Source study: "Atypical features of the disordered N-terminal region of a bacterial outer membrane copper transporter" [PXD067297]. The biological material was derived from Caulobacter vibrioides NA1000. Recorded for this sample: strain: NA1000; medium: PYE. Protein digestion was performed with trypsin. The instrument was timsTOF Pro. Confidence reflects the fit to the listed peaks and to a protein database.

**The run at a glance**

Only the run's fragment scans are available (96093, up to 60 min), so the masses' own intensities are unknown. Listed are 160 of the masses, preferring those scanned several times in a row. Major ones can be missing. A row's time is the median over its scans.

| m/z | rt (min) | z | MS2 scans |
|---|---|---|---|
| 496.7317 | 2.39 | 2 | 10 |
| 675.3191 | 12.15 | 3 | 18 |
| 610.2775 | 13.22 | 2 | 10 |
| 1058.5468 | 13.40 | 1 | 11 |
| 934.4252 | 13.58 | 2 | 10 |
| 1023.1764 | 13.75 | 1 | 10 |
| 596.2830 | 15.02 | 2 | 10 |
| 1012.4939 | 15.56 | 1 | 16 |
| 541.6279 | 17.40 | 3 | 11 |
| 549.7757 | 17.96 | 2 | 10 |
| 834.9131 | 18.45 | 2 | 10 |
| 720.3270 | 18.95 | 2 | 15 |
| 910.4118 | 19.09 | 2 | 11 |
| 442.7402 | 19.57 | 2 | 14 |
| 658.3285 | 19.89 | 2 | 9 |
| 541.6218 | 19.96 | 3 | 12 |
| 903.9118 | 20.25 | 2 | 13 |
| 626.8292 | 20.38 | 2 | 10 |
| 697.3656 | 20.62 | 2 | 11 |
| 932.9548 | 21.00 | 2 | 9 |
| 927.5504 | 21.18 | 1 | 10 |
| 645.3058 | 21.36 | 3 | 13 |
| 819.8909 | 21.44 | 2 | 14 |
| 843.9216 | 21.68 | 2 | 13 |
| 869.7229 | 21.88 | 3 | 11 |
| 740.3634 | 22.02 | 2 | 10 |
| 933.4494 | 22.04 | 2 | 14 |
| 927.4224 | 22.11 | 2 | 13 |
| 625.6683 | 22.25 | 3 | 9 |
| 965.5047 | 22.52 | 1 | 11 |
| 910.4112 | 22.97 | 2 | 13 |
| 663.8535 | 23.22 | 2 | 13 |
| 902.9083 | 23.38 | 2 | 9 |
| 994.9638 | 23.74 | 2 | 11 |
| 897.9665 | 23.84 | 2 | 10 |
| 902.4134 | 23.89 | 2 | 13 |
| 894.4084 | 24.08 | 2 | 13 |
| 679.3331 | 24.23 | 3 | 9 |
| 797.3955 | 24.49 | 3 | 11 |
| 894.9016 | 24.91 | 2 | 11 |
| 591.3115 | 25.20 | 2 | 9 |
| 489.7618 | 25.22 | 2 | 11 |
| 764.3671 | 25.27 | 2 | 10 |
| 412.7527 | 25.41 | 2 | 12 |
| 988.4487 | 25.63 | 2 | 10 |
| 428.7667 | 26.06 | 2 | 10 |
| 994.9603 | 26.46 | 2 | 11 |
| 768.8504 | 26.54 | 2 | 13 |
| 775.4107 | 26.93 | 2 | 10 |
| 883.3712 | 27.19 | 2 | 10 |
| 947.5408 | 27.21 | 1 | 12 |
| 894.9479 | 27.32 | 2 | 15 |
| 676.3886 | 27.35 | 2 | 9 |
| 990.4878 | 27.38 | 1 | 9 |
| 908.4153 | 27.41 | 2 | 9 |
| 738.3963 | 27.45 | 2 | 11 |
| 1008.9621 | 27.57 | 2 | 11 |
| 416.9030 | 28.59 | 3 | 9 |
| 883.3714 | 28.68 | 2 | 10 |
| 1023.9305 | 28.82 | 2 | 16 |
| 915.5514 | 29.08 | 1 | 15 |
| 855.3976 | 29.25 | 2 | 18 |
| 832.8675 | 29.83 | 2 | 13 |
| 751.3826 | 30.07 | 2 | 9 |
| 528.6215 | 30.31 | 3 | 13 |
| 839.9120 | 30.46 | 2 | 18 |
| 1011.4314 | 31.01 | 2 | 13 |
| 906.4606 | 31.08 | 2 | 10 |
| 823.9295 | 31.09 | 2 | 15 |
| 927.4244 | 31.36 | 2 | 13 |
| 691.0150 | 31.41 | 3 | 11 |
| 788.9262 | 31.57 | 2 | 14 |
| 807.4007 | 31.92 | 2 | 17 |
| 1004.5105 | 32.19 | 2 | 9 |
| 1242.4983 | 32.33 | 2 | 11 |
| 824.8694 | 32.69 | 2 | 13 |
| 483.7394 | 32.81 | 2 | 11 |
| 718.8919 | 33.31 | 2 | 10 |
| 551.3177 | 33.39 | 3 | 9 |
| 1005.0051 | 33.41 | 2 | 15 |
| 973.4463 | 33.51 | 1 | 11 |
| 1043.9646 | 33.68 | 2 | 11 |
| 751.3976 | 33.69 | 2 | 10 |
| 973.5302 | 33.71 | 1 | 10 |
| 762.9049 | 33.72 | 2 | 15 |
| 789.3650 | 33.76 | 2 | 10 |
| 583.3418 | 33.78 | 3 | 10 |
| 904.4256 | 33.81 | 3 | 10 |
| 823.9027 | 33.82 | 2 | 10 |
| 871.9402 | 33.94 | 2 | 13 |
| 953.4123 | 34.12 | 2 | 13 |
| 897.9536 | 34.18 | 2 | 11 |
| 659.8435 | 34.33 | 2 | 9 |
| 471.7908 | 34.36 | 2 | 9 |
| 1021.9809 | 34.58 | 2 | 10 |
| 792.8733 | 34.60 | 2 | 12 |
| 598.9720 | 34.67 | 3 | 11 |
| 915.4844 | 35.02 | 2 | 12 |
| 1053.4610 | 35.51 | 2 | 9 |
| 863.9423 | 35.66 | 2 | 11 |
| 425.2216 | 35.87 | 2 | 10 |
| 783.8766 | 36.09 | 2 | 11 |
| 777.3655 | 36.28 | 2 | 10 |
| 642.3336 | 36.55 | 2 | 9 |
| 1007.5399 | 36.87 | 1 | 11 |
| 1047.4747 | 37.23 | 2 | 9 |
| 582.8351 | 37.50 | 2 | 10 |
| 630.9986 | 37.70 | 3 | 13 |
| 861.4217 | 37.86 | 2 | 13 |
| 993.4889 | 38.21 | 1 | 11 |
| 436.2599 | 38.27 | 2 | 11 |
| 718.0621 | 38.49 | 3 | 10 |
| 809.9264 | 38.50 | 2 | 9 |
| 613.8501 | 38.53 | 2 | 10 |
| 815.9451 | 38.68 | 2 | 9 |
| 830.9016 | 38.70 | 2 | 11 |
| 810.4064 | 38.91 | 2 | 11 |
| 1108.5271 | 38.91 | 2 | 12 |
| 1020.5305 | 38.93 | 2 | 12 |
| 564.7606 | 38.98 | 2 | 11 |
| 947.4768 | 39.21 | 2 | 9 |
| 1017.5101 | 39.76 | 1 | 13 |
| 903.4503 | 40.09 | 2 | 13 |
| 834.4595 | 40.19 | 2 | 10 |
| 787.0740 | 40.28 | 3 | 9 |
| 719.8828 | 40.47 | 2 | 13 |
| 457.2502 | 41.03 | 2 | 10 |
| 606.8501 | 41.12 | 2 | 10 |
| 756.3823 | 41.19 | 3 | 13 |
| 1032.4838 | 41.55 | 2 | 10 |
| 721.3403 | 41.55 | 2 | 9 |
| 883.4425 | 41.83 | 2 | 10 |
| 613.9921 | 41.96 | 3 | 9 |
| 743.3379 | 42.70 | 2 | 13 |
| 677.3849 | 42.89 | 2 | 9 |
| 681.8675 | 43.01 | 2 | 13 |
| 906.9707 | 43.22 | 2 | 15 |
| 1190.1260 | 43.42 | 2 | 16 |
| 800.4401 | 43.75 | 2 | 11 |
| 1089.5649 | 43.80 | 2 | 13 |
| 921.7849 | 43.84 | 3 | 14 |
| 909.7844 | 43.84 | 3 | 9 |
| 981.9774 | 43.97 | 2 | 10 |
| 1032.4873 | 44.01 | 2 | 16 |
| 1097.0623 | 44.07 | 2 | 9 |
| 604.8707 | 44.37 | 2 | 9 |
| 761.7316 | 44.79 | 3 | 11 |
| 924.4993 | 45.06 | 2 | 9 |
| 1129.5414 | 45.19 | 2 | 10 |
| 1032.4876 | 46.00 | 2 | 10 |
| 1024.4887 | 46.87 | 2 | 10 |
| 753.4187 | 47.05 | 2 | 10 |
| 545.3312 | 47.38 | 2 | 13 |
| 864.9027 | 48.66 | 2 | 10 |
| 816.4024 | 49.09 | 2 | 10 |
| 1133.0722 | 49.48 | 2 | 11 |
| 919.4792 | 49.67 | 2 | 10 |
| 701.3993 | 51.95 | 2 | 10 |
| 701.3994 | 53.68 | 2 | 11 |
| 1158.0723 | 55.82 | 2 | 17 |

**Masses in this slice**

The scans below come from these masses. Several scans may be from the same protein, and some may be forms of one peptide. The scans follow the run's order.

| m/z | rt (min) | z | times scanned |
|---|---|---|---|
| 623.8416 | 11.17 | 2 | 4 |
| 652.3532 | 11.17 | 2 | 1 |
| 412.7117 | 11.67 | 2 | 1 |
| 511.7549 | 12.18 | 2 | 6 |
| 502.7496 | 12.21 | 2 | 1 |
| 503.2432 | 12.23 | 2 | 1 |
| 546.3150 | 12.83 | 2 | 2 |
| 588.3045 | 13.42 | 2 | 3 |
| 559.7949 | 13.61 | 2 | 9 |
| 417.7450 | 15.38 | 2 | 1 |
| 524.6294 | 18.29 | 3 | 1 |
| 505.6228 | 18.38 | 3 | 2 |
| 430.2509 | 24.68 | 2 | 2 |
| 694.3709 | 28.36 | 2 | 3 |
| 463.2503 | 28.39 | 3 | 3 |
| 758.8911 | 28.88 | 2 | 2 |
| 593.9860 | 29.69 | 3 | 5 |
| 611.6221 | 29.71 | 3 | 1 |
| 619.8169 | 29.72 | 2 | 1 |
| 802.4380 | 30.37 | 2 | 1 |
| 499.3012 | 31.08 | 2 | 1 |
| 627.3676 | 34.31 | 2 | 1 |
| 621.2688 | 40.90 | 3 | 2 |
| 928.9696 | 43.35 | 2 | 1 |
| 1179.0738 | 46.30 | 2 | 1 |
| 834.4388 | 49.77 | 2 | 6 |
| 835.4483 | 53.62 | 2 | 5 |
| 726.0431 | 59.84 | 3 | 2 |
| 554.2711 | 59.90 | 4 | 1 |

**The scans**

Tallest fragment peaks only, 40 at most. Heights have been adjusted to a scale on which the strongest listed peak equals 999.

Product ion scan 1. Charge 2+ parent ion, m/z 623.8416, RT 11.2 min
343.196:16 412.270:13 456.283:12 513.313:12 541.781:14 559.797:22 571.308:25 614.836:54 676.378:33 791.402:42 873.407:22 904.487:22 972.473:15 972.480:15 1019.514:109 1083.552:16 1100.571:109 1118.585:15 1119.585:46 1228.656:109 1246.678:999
First choice: KVDIDYTHKK, 99%
Peak assignments: 1246.678 [prec] | 1019.514 [y8] | 1100.571 [b9] | 614.836 [prec-H2O²⁺] | 791.402 [y6] | 676.378 [y5] | 571.308 [b5] | 904.487 [y7] | 559.797 [y9²⁺] | 1083.552 [b9-NH3] | 343.196 [b3] | 1118.585 [y9] | 972.480 [b8] | 541.781 [b9-H2O²⁺] | 412.270 [y3] | 513.313 [y4] | 456.283 [b4]

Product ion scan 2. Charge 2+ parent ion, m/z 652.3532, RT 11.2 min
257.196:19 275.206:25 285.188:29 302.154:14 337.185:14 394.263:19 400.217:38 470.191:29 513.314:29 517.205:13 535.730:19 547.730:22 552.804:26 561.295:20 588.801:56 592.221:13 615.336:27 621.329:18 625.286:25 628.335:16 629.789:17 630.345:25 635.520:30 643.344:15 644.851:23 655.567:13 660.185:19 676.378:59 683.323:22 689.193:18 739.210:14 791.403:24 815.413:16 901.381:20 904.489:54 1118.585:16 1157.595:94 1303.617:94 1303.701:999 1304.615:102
Compared with scan 1, this peptide measures about 57.02 Da heavier. Recurring here: scan 1's y4, y5, y7 and y9. Moved by the same mass: that scan's b3 to 400.217, b5 to 628.335, b9 to 1157.595.
First choice: K[Carbamidomethyl]VDIDYTHKK, 85%; alternatively [Carbamidomethyl]-KVDIDYTHKK, 5%
Peak assignments under the best match: 1303.701 [prec] | 1157.595 [b9] | 676.378 [y5] | 904.489 [y7] | 400.217 [b3] | 513.314 [y4] | 285.188 [b2] | 275.206 [y2] | 791.403 [b6] | 257.196 [a2] | 628.335 [b5] | 1118.585 [y9] | 643.344 [prec-H2O²⁺]

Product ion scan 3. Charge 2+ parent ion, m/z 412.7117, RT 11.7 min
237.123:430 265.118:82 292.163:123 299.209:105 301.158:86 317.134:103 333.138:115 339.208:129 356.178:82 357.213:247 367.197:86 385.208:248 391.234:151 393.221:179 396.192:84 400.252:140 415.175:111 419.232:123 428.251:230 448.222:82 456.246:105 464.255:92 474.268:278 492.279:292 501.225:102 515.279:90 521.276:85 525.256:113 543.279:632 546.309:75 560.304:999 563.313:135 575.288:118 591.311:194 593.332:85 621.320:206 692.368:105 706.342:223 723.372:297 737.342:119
First choice: TYKVEAN, 95%
Peak assignments: 560.304 [y5] | 543.279 [y5-NH3] | 237.123 [a2] | 723.372 [y6] | 492.279 [b4] | 474.268 [b4-H2O] | 357.213 [int(KVE)] | 428.251 [int(KVEA)] | 706.342 [y6-NH3] | 621.320 [b5] | 391.234 [int(YKV)] | 292.163 [int(YK)] | 333.138 [y3] | 415.175 [y4-NH3] | 692.368 [b6] | 593.332 [a5] | 265.118 [b2]

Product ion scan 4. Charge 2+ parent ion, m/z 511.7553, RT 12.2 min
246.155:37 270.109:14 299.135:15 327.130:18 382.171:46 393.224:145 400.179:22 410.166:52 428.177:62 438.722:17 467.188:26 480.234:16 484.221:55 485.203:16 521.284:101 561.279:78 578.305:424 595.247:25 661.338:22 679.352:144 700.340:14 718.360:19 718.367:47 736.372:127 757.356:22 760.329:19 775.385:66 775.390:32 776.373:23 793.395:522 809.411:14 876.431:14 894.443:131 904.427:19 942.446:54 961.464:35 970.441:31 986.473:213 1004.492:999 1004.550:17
First choice: QTGGTGQFAR, 99%
Peak assignments: 793.395 [y8] | 578.305 [y5] | 393.224 [y3] | 679.352 [y6] | 894.443 [y9] | 736.372 [y7] | 521.284 [y4] | 561.279 [y5-NH3] | 775.385 [y8-H2O] | 428.177 [b5-NH3] | 246.155 [y2] | 776.373 [y8-NH3] | 661.338 [y6-H2O] | 718.360 [y7-H2O] | 760.329 [b8-NH3] | 327.130 [b4-NH3] | 438.722 [y9-H2O²⁺] | 485.203 [b6-NH3] | 270.109 [b3-NH3] | 876.431 [y9-H2O]

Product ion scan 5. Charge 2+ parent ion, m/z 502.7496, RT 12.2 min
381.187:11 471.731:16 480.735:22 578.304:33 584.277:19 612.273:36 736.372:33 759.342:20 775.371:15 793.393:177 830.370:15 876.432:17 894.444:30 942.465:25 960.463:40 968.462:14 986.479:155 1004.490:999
Compared with scan 4, this peptide measures about 18.01 Da lighter. Shared peaks include scan 4's y5, y7 and y8. Moved by the same mass: that scan's y9 to 876.432.
First choice: QT[Dehydrated]GGTGQFAR, 80%
Peak assignments: 1004.490 [prec] | 793.393 [y8] | 612.273 [b7] | 578.304 [y5] | 736.372 [y7] | 759.342 [b8] | 584.277 [a7] | 876.432 [y9] | 830.370 [b9]

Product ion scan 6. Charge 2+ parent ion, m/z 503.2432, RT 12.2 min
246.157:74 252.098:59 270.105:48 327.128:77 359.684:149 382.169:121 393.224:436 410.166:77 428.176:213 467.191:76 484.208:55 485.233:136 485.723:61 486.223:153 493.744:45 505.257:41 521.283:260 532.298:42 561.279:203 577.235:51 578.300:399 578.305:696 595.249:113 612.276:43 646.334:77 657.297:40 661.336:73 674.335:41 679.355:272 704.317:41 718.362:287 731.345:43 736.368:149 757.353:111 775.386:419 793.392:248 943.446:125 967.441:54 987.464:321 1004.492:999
Compared with scan 4, the neutral mass is about 17.02 Da lighter. Recurring here: that scan's y2, y3, y4, y5, y6, y7 and y8.
First choice: [Gln->pyro-Glu]-QTGGTGQFAR, 99%
Peak assignments: 578.305 [y5] | 393.224 [y3] | 775.386 [y8-H2O] | 718.362 [y7-H2O] | 679.355 [y6] | 521.283 [y4] | 793.392 [y8] | 428.176 [b5] | 561.279 [y5-NH3] | 359.684 [y7-H2O²⁺] | 736.368 [y7] | 595.249 [b7-H2O] | 327.128 [b4] | 410.166 [b5-H2O] | 467.191 [b6-H2O] | 246.157 [y2] | 661.336 [y6-H2O] | 252.098 [b3-H2O] | 270.105 [b3]

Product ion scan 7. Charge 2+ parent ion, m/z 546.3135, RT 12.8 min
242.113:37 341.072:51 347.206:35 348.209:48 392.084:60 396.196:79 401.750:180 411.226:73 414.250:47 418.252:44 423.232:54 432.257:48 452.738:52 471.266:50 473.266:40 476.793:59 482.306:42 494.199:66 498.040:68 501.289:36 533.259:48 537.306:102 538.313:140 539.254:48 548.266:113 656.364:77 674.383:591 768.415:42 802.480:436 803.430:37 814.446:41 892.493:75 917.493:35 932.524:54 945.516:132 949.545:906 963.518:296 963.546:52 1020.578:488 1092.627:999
First choice: AAFKELREK, 99%
Peak assignments: 949.545 [y7] | 674.383 [y5] | 1020.578 [y8] | 802.480 [y6] | 401.750 [y6²⁺] | 945.516 [b8] | 537.306 [prec-H2O²⁺] | 656.364 [y5-H2O] | 932.524 [y7-NH3] | 432.257 [y3] | 414.250 [y3-H2O] | 418.252 [b4] | 473.266 [b8²⁺] | 347.206 [int(AFK)]

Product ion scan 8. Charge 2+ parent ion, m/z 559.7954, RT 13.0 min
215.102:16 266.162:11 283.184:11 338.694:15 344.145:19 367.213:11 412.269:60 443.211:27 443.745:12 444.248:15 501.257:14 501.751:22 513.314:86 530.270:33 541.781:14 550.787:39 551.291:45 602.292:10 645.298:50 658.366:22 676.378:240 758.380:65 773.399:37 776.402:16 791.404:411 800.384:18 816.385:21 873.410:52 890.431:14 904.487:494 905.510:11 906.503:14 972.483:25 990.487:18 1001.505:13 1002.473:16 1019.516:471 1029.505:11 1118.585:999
Relative to scan 1, this peptide measures about 128.09 Da lighter. The peaks in common include that scan's y3, y4, y5, y6, y7 and y8. Moved by the same mass: that scan's b3 to 215.102 (b2 here), b5 to 443.211 (b4 here), b9 to 972.483 (b8 here).
First choice: VDIDYTHKK, 99%
Peak assignments: 1118.585 [prec] | 904.487 [y7] | 1019.516 [y8] | 791.404 [y6] | 676.378 [y5] | 513.314 [y4] | 412.269 [y3] | 551.291 [prec-NH3²⁺] | 550.787 [prec-H2O²⁺] | 773.399 [y6-H2O] | 530.270 [int(YTHK)] | 443.211 [b4] | 972.483 [b8] | 658.366 [y5-H2O] | 501.751 [y8-NH3²⁺] | 344.145 [int(DID)] | 215.102 [b2] | 1002.473 [y8-NH3] | 338.694 [y5²⁺] | 501.257 [y8-H2O²⁺] | 1001.505 [y8-H2O] | 443.745 [y7-H2O²⁺] | 266.162 [int(HK)]

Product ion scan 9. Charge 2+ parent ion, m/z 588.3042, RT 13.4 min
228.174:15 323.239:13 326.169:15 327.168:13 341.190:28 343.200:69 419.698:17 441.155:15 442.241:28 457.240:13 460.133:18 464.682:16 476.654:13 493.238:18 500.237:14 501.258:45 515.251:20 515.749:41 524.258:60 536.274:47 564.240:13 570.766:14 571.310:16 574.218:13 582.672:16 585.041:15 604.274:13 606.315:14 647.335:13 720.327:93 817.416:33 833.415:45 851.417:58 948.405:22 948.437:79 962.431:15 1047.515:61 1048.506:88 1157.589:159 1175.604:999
Against scan 1, the neutral mass is about 71.07 Da lighter. Recurring here: scan 1's b3 and b5. Moved by the same mass: scan 1's y3 to 341.190 (y2 here), y4 to 442.241 (y3 here), y6 to 720.327 (y5 here), y7 to 833.415 (y6 here), y8 to 948.437 (y7 here).
First choice: KVDIDYTH[Carbamidomethyl]K, 75%
Peak assignments: 1175.604 [prec] | 720.327 [y5] | 948.437 [y7] | 343.200 [b3] | 1047.515 [y8] | 524.258 [y8²⁺] | 833.415 [y6] | 515.749 [y8-NH3²⁺] | 817.416 [b7-H2O] | 442.241 [y3] | 341.190 [y2] | 515.251 [b8²⁺] | 571.310 [b5] | 326.169 [b3-NH3] | 228.174 [b2]

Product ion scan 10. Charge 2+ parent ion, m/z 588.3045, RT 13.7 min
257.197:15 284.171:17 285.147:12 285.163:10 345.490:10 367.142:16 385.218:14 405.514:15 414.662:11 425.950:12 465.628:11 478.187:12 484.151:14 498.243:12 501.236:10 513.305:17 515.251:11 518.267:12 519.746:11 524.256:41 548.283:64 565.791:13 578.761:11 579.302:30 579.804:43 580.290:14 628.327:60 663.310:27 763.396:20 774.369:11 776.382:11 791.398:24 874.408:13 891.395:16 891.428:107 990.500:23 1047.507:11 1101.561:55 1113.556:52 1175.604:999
First choice: K[Carbamidomethyl]VDIDYTHK, 45%; alternatively [Carbamidomethyl]-KVDIDYTHK, 5%
Peak assignments under the best match: 1175.604 [prec] | 891.428 [y7] | 548.283 [y4] | 628.327 [b5] | 579.804 [prec-NH3²⁺] | 579.302 [prec-H2O²⁺] | 663.310 [y5] | 791.398 [b6] | 990.500 [y8] | 763.396 [a6] | 284.171 [y2] | 513.305 [b4] | 257.197 [a2] | 385.218 [y3] | 874.408 [y7-NH3] | 515.251 [b8²⁺] | 774.369 [b6-NH3] | 776.382 [y6]

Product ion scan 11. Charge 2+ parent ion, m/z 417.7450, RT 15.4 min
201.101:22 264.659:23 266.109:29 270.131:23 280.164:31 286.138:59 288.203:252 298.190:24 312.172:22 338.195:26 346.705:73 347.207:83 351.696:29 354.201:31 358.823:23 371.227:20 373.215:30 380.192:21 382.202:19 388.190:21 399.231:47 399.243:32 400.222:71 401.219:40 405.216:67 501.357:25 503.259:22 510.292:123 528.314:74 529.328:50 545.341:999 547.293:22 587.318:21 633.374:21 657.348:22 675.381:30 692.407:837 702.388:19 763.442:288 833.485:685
Relative to scan 7, the neutral mass is about 257.14 Da lighter. Shifted by that mass: that scan's y6 to 545.341 (y4 here), y7 to 692.407 (y5 here), y8 to 763.442 (y6 here).
First choice: AAFKELR, 98%
Peak assignments: 545.341 [y4] | 692.407 [y5] | 763.442 [y6] | 288.203 [y2] | 347.207 [int(AFK)] | 528.314 [y4-NH3] | 346.705 [y5²⁺] | 400.222 [y3-NH3] | 405.216 [int(FKE)] | 399.231 [y3-H2O] | 401.219 [b4-NH3] | 373.215 [y6-H2O²⁺] | 675.381 [y5-NH3] | 338.195 [y5-NH3²⁺] | 264.659 [y4-NH3²⁺] | 547.293 [b5] | 371.227 [int(KEL)]

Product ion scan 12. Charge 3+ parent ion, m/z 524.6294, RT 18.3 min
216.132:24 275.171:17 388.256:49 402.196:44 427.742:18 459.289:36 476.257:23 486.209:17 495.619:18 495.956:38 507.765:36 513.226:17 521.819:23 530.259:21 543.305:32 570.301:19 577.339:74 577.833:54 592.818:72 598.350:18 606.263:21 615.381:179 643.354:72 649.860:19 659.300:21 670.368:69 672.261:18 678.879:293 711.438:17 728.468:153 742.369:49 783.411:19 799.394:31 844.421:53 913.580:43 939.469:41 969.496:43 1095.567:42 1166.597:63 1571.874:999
First choice: SKADQEK[Carbamidomethyl]LGVALQK, 90%
Peak assignments: 1571.874 [prec] | 678.879 [y12²⁺] | 615.381 [y6] | 728.468 [y7] | 577.339 [y10-NH3²⁺] | 592.818 [b11²⁺] | 643.354 [y11²⁺] | 670.368 [y12-NH3²⁺] | 1166.597 [b11-H2O] | 844.421 [b7] | 388.256 [y3] | 402.196 [b4] | 913.580 [y8] | 1095.567 [b10-H2O] | 459.289 [y4] | 507.765 [b9²⁺] | 216.132 [b2] | 521.819 [y9²⁺] | 530.259 [b5] | 659.300 [b6] | 495.619 [y13³⁺] | 598.350 [y6-NH3] | 275.171 [y2] | 711.438 [y7-NH3] | 513.226 [b5-NH3]

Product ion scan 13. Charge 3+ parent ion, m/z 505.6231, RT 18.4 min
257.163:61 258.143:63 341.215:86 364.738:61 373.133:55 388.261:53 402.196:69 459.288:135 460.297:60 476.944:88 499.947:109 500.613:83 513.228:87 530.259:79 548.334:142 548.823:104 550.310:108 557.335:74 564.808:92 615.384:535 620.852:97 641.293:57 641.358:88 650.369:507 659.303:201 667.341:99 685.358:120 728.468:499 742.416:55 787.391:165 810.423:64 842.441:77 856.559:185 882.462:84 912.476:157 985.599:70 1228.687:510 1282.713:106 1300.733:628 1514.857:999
Relative to scan 12, this peptide measures about 57.02 Da lighter. The peaks in common include scan 12's b4, b5, b6, y3, y4, y6 and y7. Moved by the same mass, divided by the ion's charge: scan 12's b7 to 787.391, y8 to 856.559, y12²⁺ to 650.369.
First choice: SKADQEKLGVALQK, 99%
Peak assignments: 1514.857 [prec] | 615.384 [y6] | 1228.687 [y11] | 650.369 [y12²⁺] | 728.468 [y7] | 659.303 [b6] | 856.559 [y8] | 787.391 [b7] | 548.334 [y10-H2O²⁺] | 459.288 [y4] | 499.947 [prec-NH3³⁺] | 1282.713 [y12-NH3] | 548.823 [y10-NH3²⁺] | 620.852 [b12²⁺] | 641.358 [y12-H2O²⁺] | 513.228 [b5-NH3] | 882.462 [b8-H2O] | 530.259 [b5] | 557.335 [y10²⁺] | 985.599 [y9] | 402.196 [b4] | 258.143 [y2-NH3] | 257.163 [y2-H2O] | 364.738 [y7²⁺] | 641.293 [b6-H2O] | 373.133 [int(DQE)] | 388.261 [y3]

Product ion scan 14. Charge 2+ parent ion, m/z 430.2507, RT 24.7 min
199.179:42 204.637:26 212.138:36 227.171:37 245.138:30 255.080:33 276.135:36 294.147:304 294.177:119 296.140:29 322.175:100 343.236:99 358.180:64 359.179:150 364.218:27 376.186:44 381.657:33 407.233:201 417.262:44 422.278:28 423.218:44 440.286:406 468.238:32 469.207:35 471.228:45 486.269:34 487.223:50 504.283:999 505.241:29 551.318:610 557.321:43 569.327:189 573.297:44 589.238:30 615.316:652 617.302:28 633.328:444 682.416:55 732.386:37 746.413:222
First choice: LLEPIM[Oxidation]K, 99%
Peak assignments: 504.283 [y4] | 615.316 [y5-H2O] | 633.328 [y5] | 440.286 [y4-CH4SO] | 294.147 [y2] | 746.413 [y6] | 407.233 [y3] | 569.327 [y5-CH4SO] | 343.236 [y3-CH4SO] | 358.180 [int(PIM[Oxidation])] | 682.416 [y6-CH4SO] | 487.223 [int(EPIM[Oxidation])] | 199.179 [a2] | 276.135 [y2-H2O]

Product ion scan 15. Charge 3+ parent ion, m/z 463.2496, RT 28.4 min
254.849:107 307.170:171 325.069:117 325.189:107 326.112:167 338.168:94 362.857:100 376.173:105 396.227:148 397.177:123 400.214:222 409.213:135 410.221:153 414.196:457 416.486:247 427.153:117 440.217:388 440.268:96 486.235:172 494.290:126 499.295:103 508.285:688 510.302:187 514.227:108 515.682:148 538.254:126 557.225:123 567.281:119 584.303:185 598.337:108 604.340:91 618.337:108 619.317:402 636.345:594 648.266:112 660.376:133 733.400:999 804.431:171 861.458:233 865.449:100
First choice: VEANIGAPQVAYR, 99%
Peak assignments: 733.400 [y6] | 508.285 [y4] | 636.345 [y5] | 414.196 [b4] | 619.317 [y5-NH3] | 861.458 [y8] | 584.303 [b6] | 804.431 [y7] | 409.213 [y3] | 397.177 [b4-NH3] | 567.281 [b6-NH3]

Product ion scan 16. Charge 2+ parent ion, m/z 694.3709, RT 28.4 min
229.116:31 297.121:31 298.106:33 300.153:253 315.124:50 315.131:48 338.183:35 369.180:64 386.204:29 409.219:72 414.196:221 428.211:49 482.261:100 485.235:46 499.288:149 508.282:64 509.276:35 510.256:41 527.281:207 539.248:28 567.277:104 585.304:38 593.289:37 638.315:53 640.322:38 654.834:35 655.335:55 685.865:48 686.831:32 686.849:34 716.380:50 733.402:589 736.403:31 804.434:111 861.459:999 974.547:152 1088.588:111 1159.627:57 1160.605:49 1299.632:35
Same neutral mass as scan 15, at another charge and at about the same time. Recurring here: scan 15's b4, y3, y4, y6, y7 and y8.
First choice: VEANIGAPQVAYR, 99%
Peak assignments: 861.459 [y8] | 733.402 [y6] | 300.153 [b3] | 414.196 [b4] | 527.281 [b5] | 974.547 [y9] | 499.288 [a5] | 1088.588 [y10] | 804.434 [y7] | 567.277 [b6-NH3] | 409.219 [y3] | 508.282 [y4] | 1159.627 [y11] | 655.335 [b7] | 638.315 [b7-NH3] | 716.380 [y6-NH3] | 428.211 [int(EANI)] | 315.131 [int(EAN)] | 685.865 [prec-NH3²⁺] | 510.256 [b5-NH3] | 338.183 [y2] | 509.276 [b5-H2O] | 297.121 [int(EAN-H2O)] | 229.116 [b2] | 386.204 [a4]

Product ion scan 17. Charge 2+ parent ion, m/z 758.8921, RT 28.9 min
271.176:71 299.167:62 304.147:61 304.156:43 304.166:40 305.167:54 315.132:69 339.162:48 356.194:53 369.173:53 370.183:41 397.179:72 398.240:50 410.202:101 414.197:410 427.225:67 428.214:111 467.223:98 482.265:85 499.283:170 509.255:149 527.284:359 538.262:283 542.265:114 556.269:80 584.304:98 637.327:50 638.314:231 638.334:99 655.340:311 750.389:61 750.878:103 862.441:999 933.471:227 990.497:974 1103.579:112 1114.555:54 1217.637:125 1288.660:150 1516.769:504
Compared with scan 16, this peptide measures about 129.04 Da heavier. Shared peaks include scan 16's b4, b5 and b7. Shifted by that mass: that scan's y2 to 467.223 (y3 here), y3 to 538.262 (y4 here), y4 to 637.327 (y5 here), y6 to 862.441 (y7 here), y7 to 933.471 (y8 here).
First choice: VEANIGAPQVAYRE, 99%
Peak assignments: 862.441 [y7] | 990.497 [y9] | 1516.769 [prec] | 414.197 [b4] | 527.284 [b5] | 655.340 [b7] | 538.262 [y4] | 638.314 [b7-NH3] | 933.471 [y8] | 499.283 [a5] | 1288.660 [y12] | 1217.637 [y11] | 1103.579 [y10] | 428.214 [int(EANI)] | 467.223 [y3] | 584.304 [b6] | 315.132 [int(EAN)] | 356.194 [int(ANIG)] | 637.327 [y5] | 304.166 [y2]

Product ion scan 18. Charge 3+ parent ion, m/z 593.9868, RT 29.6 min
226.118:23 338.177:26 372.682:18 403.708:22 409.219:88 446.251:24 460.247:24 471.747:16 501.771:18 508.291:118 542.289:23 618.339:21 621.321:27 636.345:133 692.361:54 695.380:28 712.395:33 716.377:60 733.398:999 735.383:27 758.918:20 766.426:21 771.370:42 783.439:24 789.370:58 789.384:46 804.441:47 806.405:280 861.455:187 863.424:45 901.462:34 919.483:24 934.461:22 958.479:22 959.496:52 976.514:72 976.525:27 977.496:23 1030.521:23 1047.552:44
Against scan 16, this peptide measures about 392.21 Da heavier. The peaks in common include that scan's y2, y3, y4, y6, y7 and y8. Moved by the same mass: scan 16's b2 to 621.321 (b5 here), b3 to 692.361 (b6 here), b4 to 806.405 (b7 here), b5 to 919.483 (b8 here), b7 to 1047.552 (b10 here).
First choice: TYKVEANIGAPQVAYR, 99%
Peak assignments: 733.398 [y6] | 806.405 [b7] | 861.455 [y8] | 636.345 [y5] | 508.291 [y4] | 409.219 [y3] | 976.514 [b9] | 716.377 [y6-NH3] | 692.361 [b6] | 959.496 [b9-NH3] | 804.441 [y7] | 789.384 [b7-NH3] | 1047.552 [b10] | 901.462 [b8-H2O] | 621.321 [b5] | 338.177 [y2] | 460.247 [b8²⁺] | 919.483 [b8] | 226.118 [int(PQ)] | 1030.521 [b10-NH3] | 403.708 [b7²⁺]

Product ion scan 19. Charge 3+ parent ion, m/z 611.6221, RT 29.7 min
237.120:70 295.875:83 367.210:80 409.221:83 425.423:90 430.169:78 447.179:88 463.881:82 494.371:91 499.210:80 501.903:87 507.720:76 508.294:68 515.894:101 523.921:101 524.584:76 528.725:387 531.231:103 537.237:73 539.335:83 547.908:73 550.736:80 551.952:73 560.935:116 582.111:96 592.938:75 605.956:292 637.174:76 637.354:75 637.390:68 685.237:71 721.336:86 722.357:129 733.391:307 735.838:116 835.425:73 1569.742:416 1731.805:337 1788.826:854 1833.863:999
First choice: TYKVEANIGAPQVAYR plus an iron(III) ion in place of three protons (+52.911 Da), site not determined, 35%
Peak assignments: 1731.805 [y15] | 733.391 [y6] | 605.956 [prec-NH3³⁺] | 409.221 [y3] | 367.210 [y6²⁺] | 550.736 [b10²⁺] | 430.169 [b7²⁺] | 237.120 [a2] | 508.294 [y4]

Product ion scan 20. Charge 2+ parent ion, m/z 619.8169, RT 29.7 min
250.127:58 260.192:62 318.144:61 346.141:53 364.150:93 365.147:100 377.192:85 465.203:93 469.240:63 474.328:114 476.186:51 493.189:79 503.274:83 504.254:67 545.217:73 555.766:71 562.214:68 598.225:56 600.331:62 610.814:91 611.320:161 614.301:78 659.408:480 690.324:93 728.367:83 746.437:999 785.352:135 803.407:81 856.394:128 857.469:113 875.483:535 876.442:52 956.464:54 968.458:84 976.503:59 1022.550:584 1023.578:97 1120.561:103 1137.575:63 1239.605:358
First choice: TDFESGQTILK, 99%
Peak assignments: 746.437 [y7] | 1022.550 [y9] | 875.483 [y8] | 659.408 [y6] | 474.328 [y4] | 857.469 [y8-H2O] | 1120.561 [y10-NH3] | 364.150 [b3] | 610.814 [prec-H2O²⁺] | 493.189 [b4] | 562.214 [b5-H2O] | 1137.575 [y10] | 346.141 [b3-H2O]

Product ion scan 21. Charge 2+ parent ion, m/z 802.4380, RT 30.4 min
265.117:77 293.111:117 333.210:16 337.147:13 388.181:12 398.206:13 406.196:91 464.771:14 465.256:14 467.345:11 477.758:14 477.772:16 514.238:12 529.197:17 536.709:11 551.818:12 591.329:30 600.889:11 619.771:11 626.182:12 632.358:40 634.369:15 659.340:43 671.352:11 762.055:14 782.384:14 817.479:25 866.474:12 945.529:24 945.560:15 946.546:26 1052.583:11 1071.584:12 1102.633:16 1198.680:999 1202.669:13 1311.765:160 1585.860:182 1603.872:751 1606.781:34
First choice: EYIPGVQK[Carbamidomethyl]GLESVK, 40%
Peak assignments: 1198.680 [y11] | 1603.872 [prec] | 1311.765 [y12] | 293.111 [b2] | 406.196 [b3] | 265.117 [a2] | 659.340 [b6] | 632.358 [y6] | 591.329 [y11-NH3²⁺] | 817.479 [y7] | 945.529 [y8] | 333.210 [y3] | 477.758 [b8-H2O²⁺] | 388.181 [b3-H2O]

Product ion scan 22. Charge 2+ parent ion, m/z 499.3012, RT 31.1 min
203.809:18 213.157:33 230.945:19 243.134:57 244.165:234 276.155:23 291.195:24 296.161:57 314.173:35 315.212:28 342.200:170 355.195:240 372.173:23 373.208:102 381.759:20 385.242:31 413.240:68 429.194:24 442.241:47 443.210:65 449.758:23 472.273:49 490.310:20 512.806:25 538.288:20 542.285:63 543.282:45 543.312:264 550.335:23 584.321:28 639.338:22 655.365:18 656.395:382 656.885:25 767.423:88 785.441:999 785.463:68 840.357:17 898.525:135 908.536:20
First choice: VIEIAVEPK, 99%
Peak assignments: 785.441 [y7] | 656.395 [y6] | 543.312 [y5] | 355.195 [y3-H2O] | 244.165 [y2] | 342.200 [b3] | 898.525 [y8] | 373.208 [y3] | 767.423 [y7-H2O] | 413.240 [int(EIAV)] | 296.161 [int(EIA-H2O)] | 243.134 [int(IE)] | 472.273 [y4] | 314.173 [int(EIA)] | 213.157 [b2] | 449.758 [y8²⁺]

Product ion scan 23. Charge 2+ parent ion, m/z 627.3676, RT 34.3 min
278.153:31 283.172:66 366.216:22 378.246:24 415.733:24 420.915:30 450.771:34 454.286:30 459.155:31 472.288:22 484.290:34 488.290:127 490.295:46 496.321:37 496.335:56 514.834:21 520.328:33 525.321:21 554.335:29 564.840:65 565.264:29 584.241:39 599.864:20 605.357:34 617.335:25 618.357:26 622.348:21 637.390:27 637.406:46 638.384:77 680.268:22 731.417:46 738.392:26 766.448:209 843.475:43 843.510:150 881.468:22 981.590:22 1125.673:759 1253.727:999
First choice: GAPK[Carbamidomethyl]LLEPIMK, 75%
Peak assignments: 1253.727 [prec] | 1125.673 [y9] | 766.448 [b7] | 843.510 [y7] | 488.290 [y4] | 637.406 [b6] | 278.153 [y2] | 554.335 [y9-H2O²⁺] | 617.335 [y5]

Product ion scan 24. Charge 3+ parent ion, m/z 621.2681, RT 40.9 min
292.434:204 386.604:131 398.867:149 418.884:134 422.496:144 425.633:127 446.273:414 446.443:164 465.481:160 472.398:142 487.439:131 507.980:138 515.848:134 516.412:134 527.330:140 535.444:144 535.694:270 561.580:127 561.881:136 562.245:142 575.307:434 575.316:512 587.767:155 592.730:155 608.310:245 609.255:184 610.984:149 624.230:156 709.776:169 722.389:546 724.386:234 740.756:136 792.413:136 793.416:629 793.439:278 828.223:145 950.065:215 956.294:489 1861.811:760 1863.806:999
First choice: YHDVDSSVLAFEIASR with an iron(III) ion in place of three protons (+52.911 Da); the site is not settled, 40%
Peak assignments: 793.416 [y7] | 722.389 [y6] | 575.316 [y5] | 956.294 [b8] | 446.273 [y4]

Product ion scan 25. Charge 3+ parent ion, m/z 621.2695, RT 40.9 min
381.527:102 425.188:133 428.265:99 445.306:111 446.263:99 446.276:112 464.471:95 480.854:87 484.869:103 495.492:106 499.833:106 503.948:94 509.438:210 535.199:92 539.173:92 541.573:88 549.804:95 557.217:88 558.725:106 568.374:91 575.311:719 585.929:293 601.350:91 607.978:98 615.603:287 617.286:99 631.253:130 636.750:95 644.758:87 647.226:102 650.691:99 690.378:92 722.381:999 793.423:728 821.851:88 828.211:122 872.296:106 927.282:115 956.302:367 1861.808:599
First choice: YHDVDSSVLAFEIASR, carrying an iron(III) ion in place of three protons (+52.911 Da) at an undetermined site, 40%
Peak assignments: 722.381 [y6] | 793.423 [y7] | 575.311 [y5] | 1861.808 [prec] | 956.302 [b8] | 615.603 [prec-NH3³⁺] | 446.276 [y4] | 428.265 [y4-H2O] | 535.199 [b9²⁺]

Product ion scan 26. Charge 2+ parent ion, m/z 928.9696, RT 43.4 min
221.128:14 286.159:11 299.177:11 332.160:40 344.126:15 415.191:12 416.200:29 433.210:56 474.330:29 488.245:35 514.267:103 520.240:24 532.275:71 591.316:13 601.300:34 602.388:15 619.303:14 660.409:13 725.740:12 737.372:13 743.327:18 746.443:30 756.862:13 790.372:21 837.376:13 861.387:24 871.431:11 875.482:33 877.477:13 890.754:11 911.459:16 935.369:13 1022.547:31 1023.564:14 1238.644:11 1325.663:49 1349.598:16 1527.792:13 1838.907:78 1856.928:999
Relative to scan 20, this peptide measures about 618.31 Da heavier. Shared peaks include scan 20's y4, y7, y8 and y9.
First choice: PSFTVSTDFESGQTILK, 99%
Peak assignments: 1856.928 [prec] | 514.267 [b5-H2O] | 532.275 [b5] | 433.210 [b4] | 1325.663 [y12] | 332.160 [b3] | 601.300 [b6-H2O] | 875.482 [y8] | 1022.547 [y9] | 746.443 [y7] | 474.330 [y4] | 602.388 [y5] | 619.303 [b6] | 591.316 [a6] | 415.191 [b4-H2O] | 871.431 [y16-H2O²⁺] | 1238.644 [y11]

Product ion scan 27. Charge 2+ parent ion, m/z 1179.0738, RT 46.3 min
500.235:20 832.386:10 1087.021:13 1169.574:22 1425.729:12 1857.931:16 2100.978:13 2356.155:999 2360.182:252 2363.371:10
First choice: LAAEDPSFTVSTDFESGQ[Deamidated]TILK, 45%
Peak assignments: 500.235 [b5] | 1857.931 [y17] | 1087.021 [y20²⁺] | 1425.729 [y13]

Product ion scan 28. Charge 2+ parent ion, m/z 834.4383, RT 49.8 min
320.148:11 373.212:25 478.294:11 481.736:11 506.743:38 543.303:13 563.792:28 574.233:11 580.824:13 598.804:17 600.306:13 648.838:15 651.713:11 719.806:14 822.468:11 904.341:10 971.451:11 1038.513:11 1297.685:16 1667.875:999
First choice: M[Oxidation]E[Dehydrated]FPAPVIEIAVEPK, 25%; alternatively M[Oxidation]EFPAPVIE[Dehydrated]IAVEPK, 10%
Peak assignments under the best match: 1667.875 [prec] | 373.212 [y3] | 543.303 [y5] | 574.233 [b5]

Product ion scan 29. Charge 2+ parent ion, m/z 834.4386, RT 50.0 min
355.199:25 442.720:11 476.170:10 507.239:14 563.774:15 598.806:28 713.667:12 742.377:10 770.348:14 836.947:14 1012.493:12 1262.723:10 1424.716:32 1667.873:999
First choice: M[Oxidation]E[Dehydrated]FPAPVIEIAVEPK, 35%
Peak assignments: 1667.873 [prec] | 1424.716 [b13] | 355.199 [y3-H2O] | 770.348 [b7] | 1012.493 [b9] | 1262.723 [y12]

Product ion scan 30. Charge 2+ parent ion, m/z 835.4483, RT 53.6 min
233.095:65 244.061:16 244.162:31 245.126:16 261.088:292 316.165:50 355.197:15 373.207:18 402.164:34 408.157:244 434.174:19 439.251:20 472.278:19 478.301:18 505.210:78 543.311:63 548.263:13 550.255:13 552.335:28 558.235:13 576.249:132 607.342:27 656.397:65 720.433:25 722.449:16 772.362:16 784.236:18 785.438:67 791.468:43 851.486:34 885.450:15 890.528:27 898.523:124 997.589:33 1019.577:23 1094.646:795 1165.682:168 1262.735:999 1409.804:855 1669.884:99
Against scan 22, this peptide measures about 672.29 Da heavier. The peaks in common include scan 22's y2, y3, y4, y5, y6, y7 and y8. Shifted by that mass: scan 22's b2 to 885.450 (b8 here).
First choice: MEFPAPVIEIAVEPK, 99%
Peak assignments: 1262.735 [y12] | 1409.804 [y13] | 1094.646 [y10] | 261.088 [b2] | 408.157 [b3] | 1165.682 [y11] | 576.249 [b5] | 898.523 [y8] | 1669.884 [prec] | 505.210 [b4] | 785.438 [y7] | 656.397 [y6] | 233.095 [a2] | 543.311 [y5] | 316.165 [int(FPA)] | 997.589 [y9] | 244.162 [y2] | 552.335 [int(PVIEI)] | 607.342 [int(PAPVIE)] | 439.251 [int(PVIE)] | 472.278 [y4] | 478.301 [int(PAPVI)] | 373.207 [y3] | 772.362 [b7] | 245.126 [int(FP)] | 355.197 [y3-H2O] | 885.450 [b8] | 558.235 [b5-H2O]

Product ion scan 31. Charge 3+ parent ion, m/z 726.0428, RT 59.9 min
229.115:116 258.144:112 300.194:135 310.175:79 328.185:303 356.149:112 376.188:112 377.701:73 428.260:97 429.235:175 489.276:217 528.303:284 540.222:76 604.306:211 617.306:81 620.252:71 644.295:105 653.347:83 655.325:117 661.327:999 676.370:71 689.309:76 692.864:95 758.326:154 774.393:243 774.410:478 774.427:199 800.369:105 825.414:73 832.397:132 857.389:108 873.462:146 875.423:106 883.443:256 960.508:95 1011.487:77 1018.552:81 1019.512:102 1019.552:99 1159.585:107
First choice: VEVVTPEEYLGSVIGDLNSR, 99%
Peak assignments: 661.327 [y6] | 774.410 [y7] | 328.185 [b3] | 528.303 [b5] | 883.443 [b8] | 489.276 [y4] | 604.306 [y5] | 429.235 [int(EVVT)] | 873.462 [y8] | 300.194 [a3] | 229.115 [b2] | 258.144 [int(LGS)] | 376.188 [y3] | 1159.585 [b10] | 875.423 [y16²⁺] | 644.295 [y6-NH3] | 960.508 [y9] | 310.175 [b3-H2O] | 689.309 [int(PEEYLG)]

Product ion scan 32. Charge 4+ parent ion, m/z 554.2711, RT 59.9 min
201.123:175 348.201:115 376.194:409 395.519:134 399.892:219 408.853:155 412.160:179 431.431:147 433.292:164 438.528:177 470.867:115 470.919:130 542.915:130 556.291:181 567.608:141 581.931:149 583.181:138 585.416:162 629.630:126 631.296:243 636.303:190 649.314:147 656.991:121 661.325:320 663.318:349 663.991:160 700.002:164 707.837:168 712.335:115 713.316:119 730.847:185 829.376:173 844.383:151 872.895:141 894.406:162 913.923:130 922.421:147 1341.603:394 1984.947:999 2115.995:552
First choice: VEVVTPEEYLGSVIGDLNSR with a calcium ion in place of two protons (+37.947 Da); the site is not settled, 25%
Peak assignments: 376.194 [y3] | 1341.603 [b12] | 661.325 [y6] | 730.847 [y13²⁺] | 201.123 [a2] | 894.406 [y16²⁺]

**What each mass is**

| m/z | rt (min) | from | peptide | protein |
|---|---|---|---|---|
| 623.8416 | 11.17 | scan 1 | KVDIDYTHKK | fusA |
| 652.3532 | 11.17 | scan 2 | K[Carbamidomethyl]VDIDYTHKK (site uncertain) | fusA |
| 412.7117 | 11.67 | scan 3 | TYKVEAN | fusA |
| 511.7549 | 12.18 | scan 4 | QTGGTGQFAR | fusA |
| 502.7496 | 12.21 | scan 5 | QT[Dehydrated]GGTGQFAR (uncertain) | fusA, if the peptide is right |
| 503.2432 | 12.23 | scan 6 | [Gln->pyro-Glu]-QTGGTGQFAR | fusA |
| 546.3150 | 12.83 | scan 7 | AAFKELREK | fusA |
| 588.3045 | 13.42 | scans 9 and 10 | KVDIDYTH[Carbamidomethyl]K (uncertain) | fusA, if the peptide is right |
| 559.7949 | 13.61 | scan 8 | VDIDYTHKK | fusA |
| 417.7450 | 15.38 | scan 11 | AAFKELR | fusA |
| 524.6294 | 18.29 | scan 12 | SKADQEK[Carbamidomethyl]LGVALQK | fusA |
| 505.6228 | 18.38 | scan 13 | SKADQEKLGVALQK | fusA |
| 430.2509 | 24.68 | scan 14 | LLEPIM[Oxidation]K | fusA |
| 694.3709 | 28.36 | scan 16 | VEANIGAPQVAYR | fusA |
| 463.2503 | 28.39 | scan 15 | VEANIGAPQVAYR | fusA |
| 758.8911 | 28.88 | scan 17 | VEANIGAPQVAYRE | fusA |
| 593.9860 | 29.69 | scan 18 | TYKVEANIGAPQVAYR | fusA |
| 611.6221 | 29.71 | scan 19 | TYKVEANIGAPQVAYR with an iron(III) ion in place of three protons (+52.911 Da); the site is not settled (only a guess) | fusA, if the peptide is right |
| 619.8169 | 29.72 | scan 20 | TDFESGQTILK | fusA |
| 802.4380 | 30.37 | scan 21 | EYIPGVQK[Carbamidomethyl]GLESVK (only a guess) | fusA, if the peptide is right |
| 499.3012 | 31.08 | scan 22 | VIEIAVEPK | fusA |
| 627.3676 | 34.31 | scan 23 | GAPK[Carbamidomethyl]LLEPIMK (uncertain) | fusA, if the peptide is right |
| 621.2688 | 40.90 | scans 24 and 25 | YHDVDSSVLAFEIASR + an iron(III) ion in place of three protons (+52.911 Da) (site open) (only a guess) | fusA, if the peptide is right |
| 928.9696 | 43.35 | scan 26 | PSFTVSTDFESGQTILK | fusA |
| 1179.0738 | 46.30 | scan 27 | LAAEDPSFTVSTDFESGQ[Deamidated]TILK (only a guess) | fusA, if the peptide is right |
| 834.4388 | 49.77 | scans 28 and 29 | M[Oxidation]E[Dehydrated]FPAPVIEIAVEPK (only a guess) | fusA, if the peptide is right |
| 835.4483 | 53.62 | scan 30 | MEFPAPVIEIAVEPK | fusA |
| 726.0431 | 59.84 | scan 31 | VEVVTPEEYLGSVIGDLNSR | fusA |
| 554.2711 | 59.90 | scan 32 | VEVVTPEEYLGSVIGDLNSR with a calcium ion in place of two protons (+37.947 Da) (unlocalised) (only a guess) | fusA, if the peptide is right |

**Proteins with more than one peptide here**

- Scans 1, 2, 3, 4, 6, 7, 8, 11, 12, 13, 14, 15, 16, 17, 18, 20, 22, 26, 30 and 31: 16 peptides of Elongation factor G (fusA, B8H414). These scans cover residues 402-430, 436-452, 469-485, 490-509, 588-596 and 601-627 of its 692 residues. Scans 5, 9, 10, 19, 21, 23, 24, 25, 27, 28, 29 and 32 may belong here too.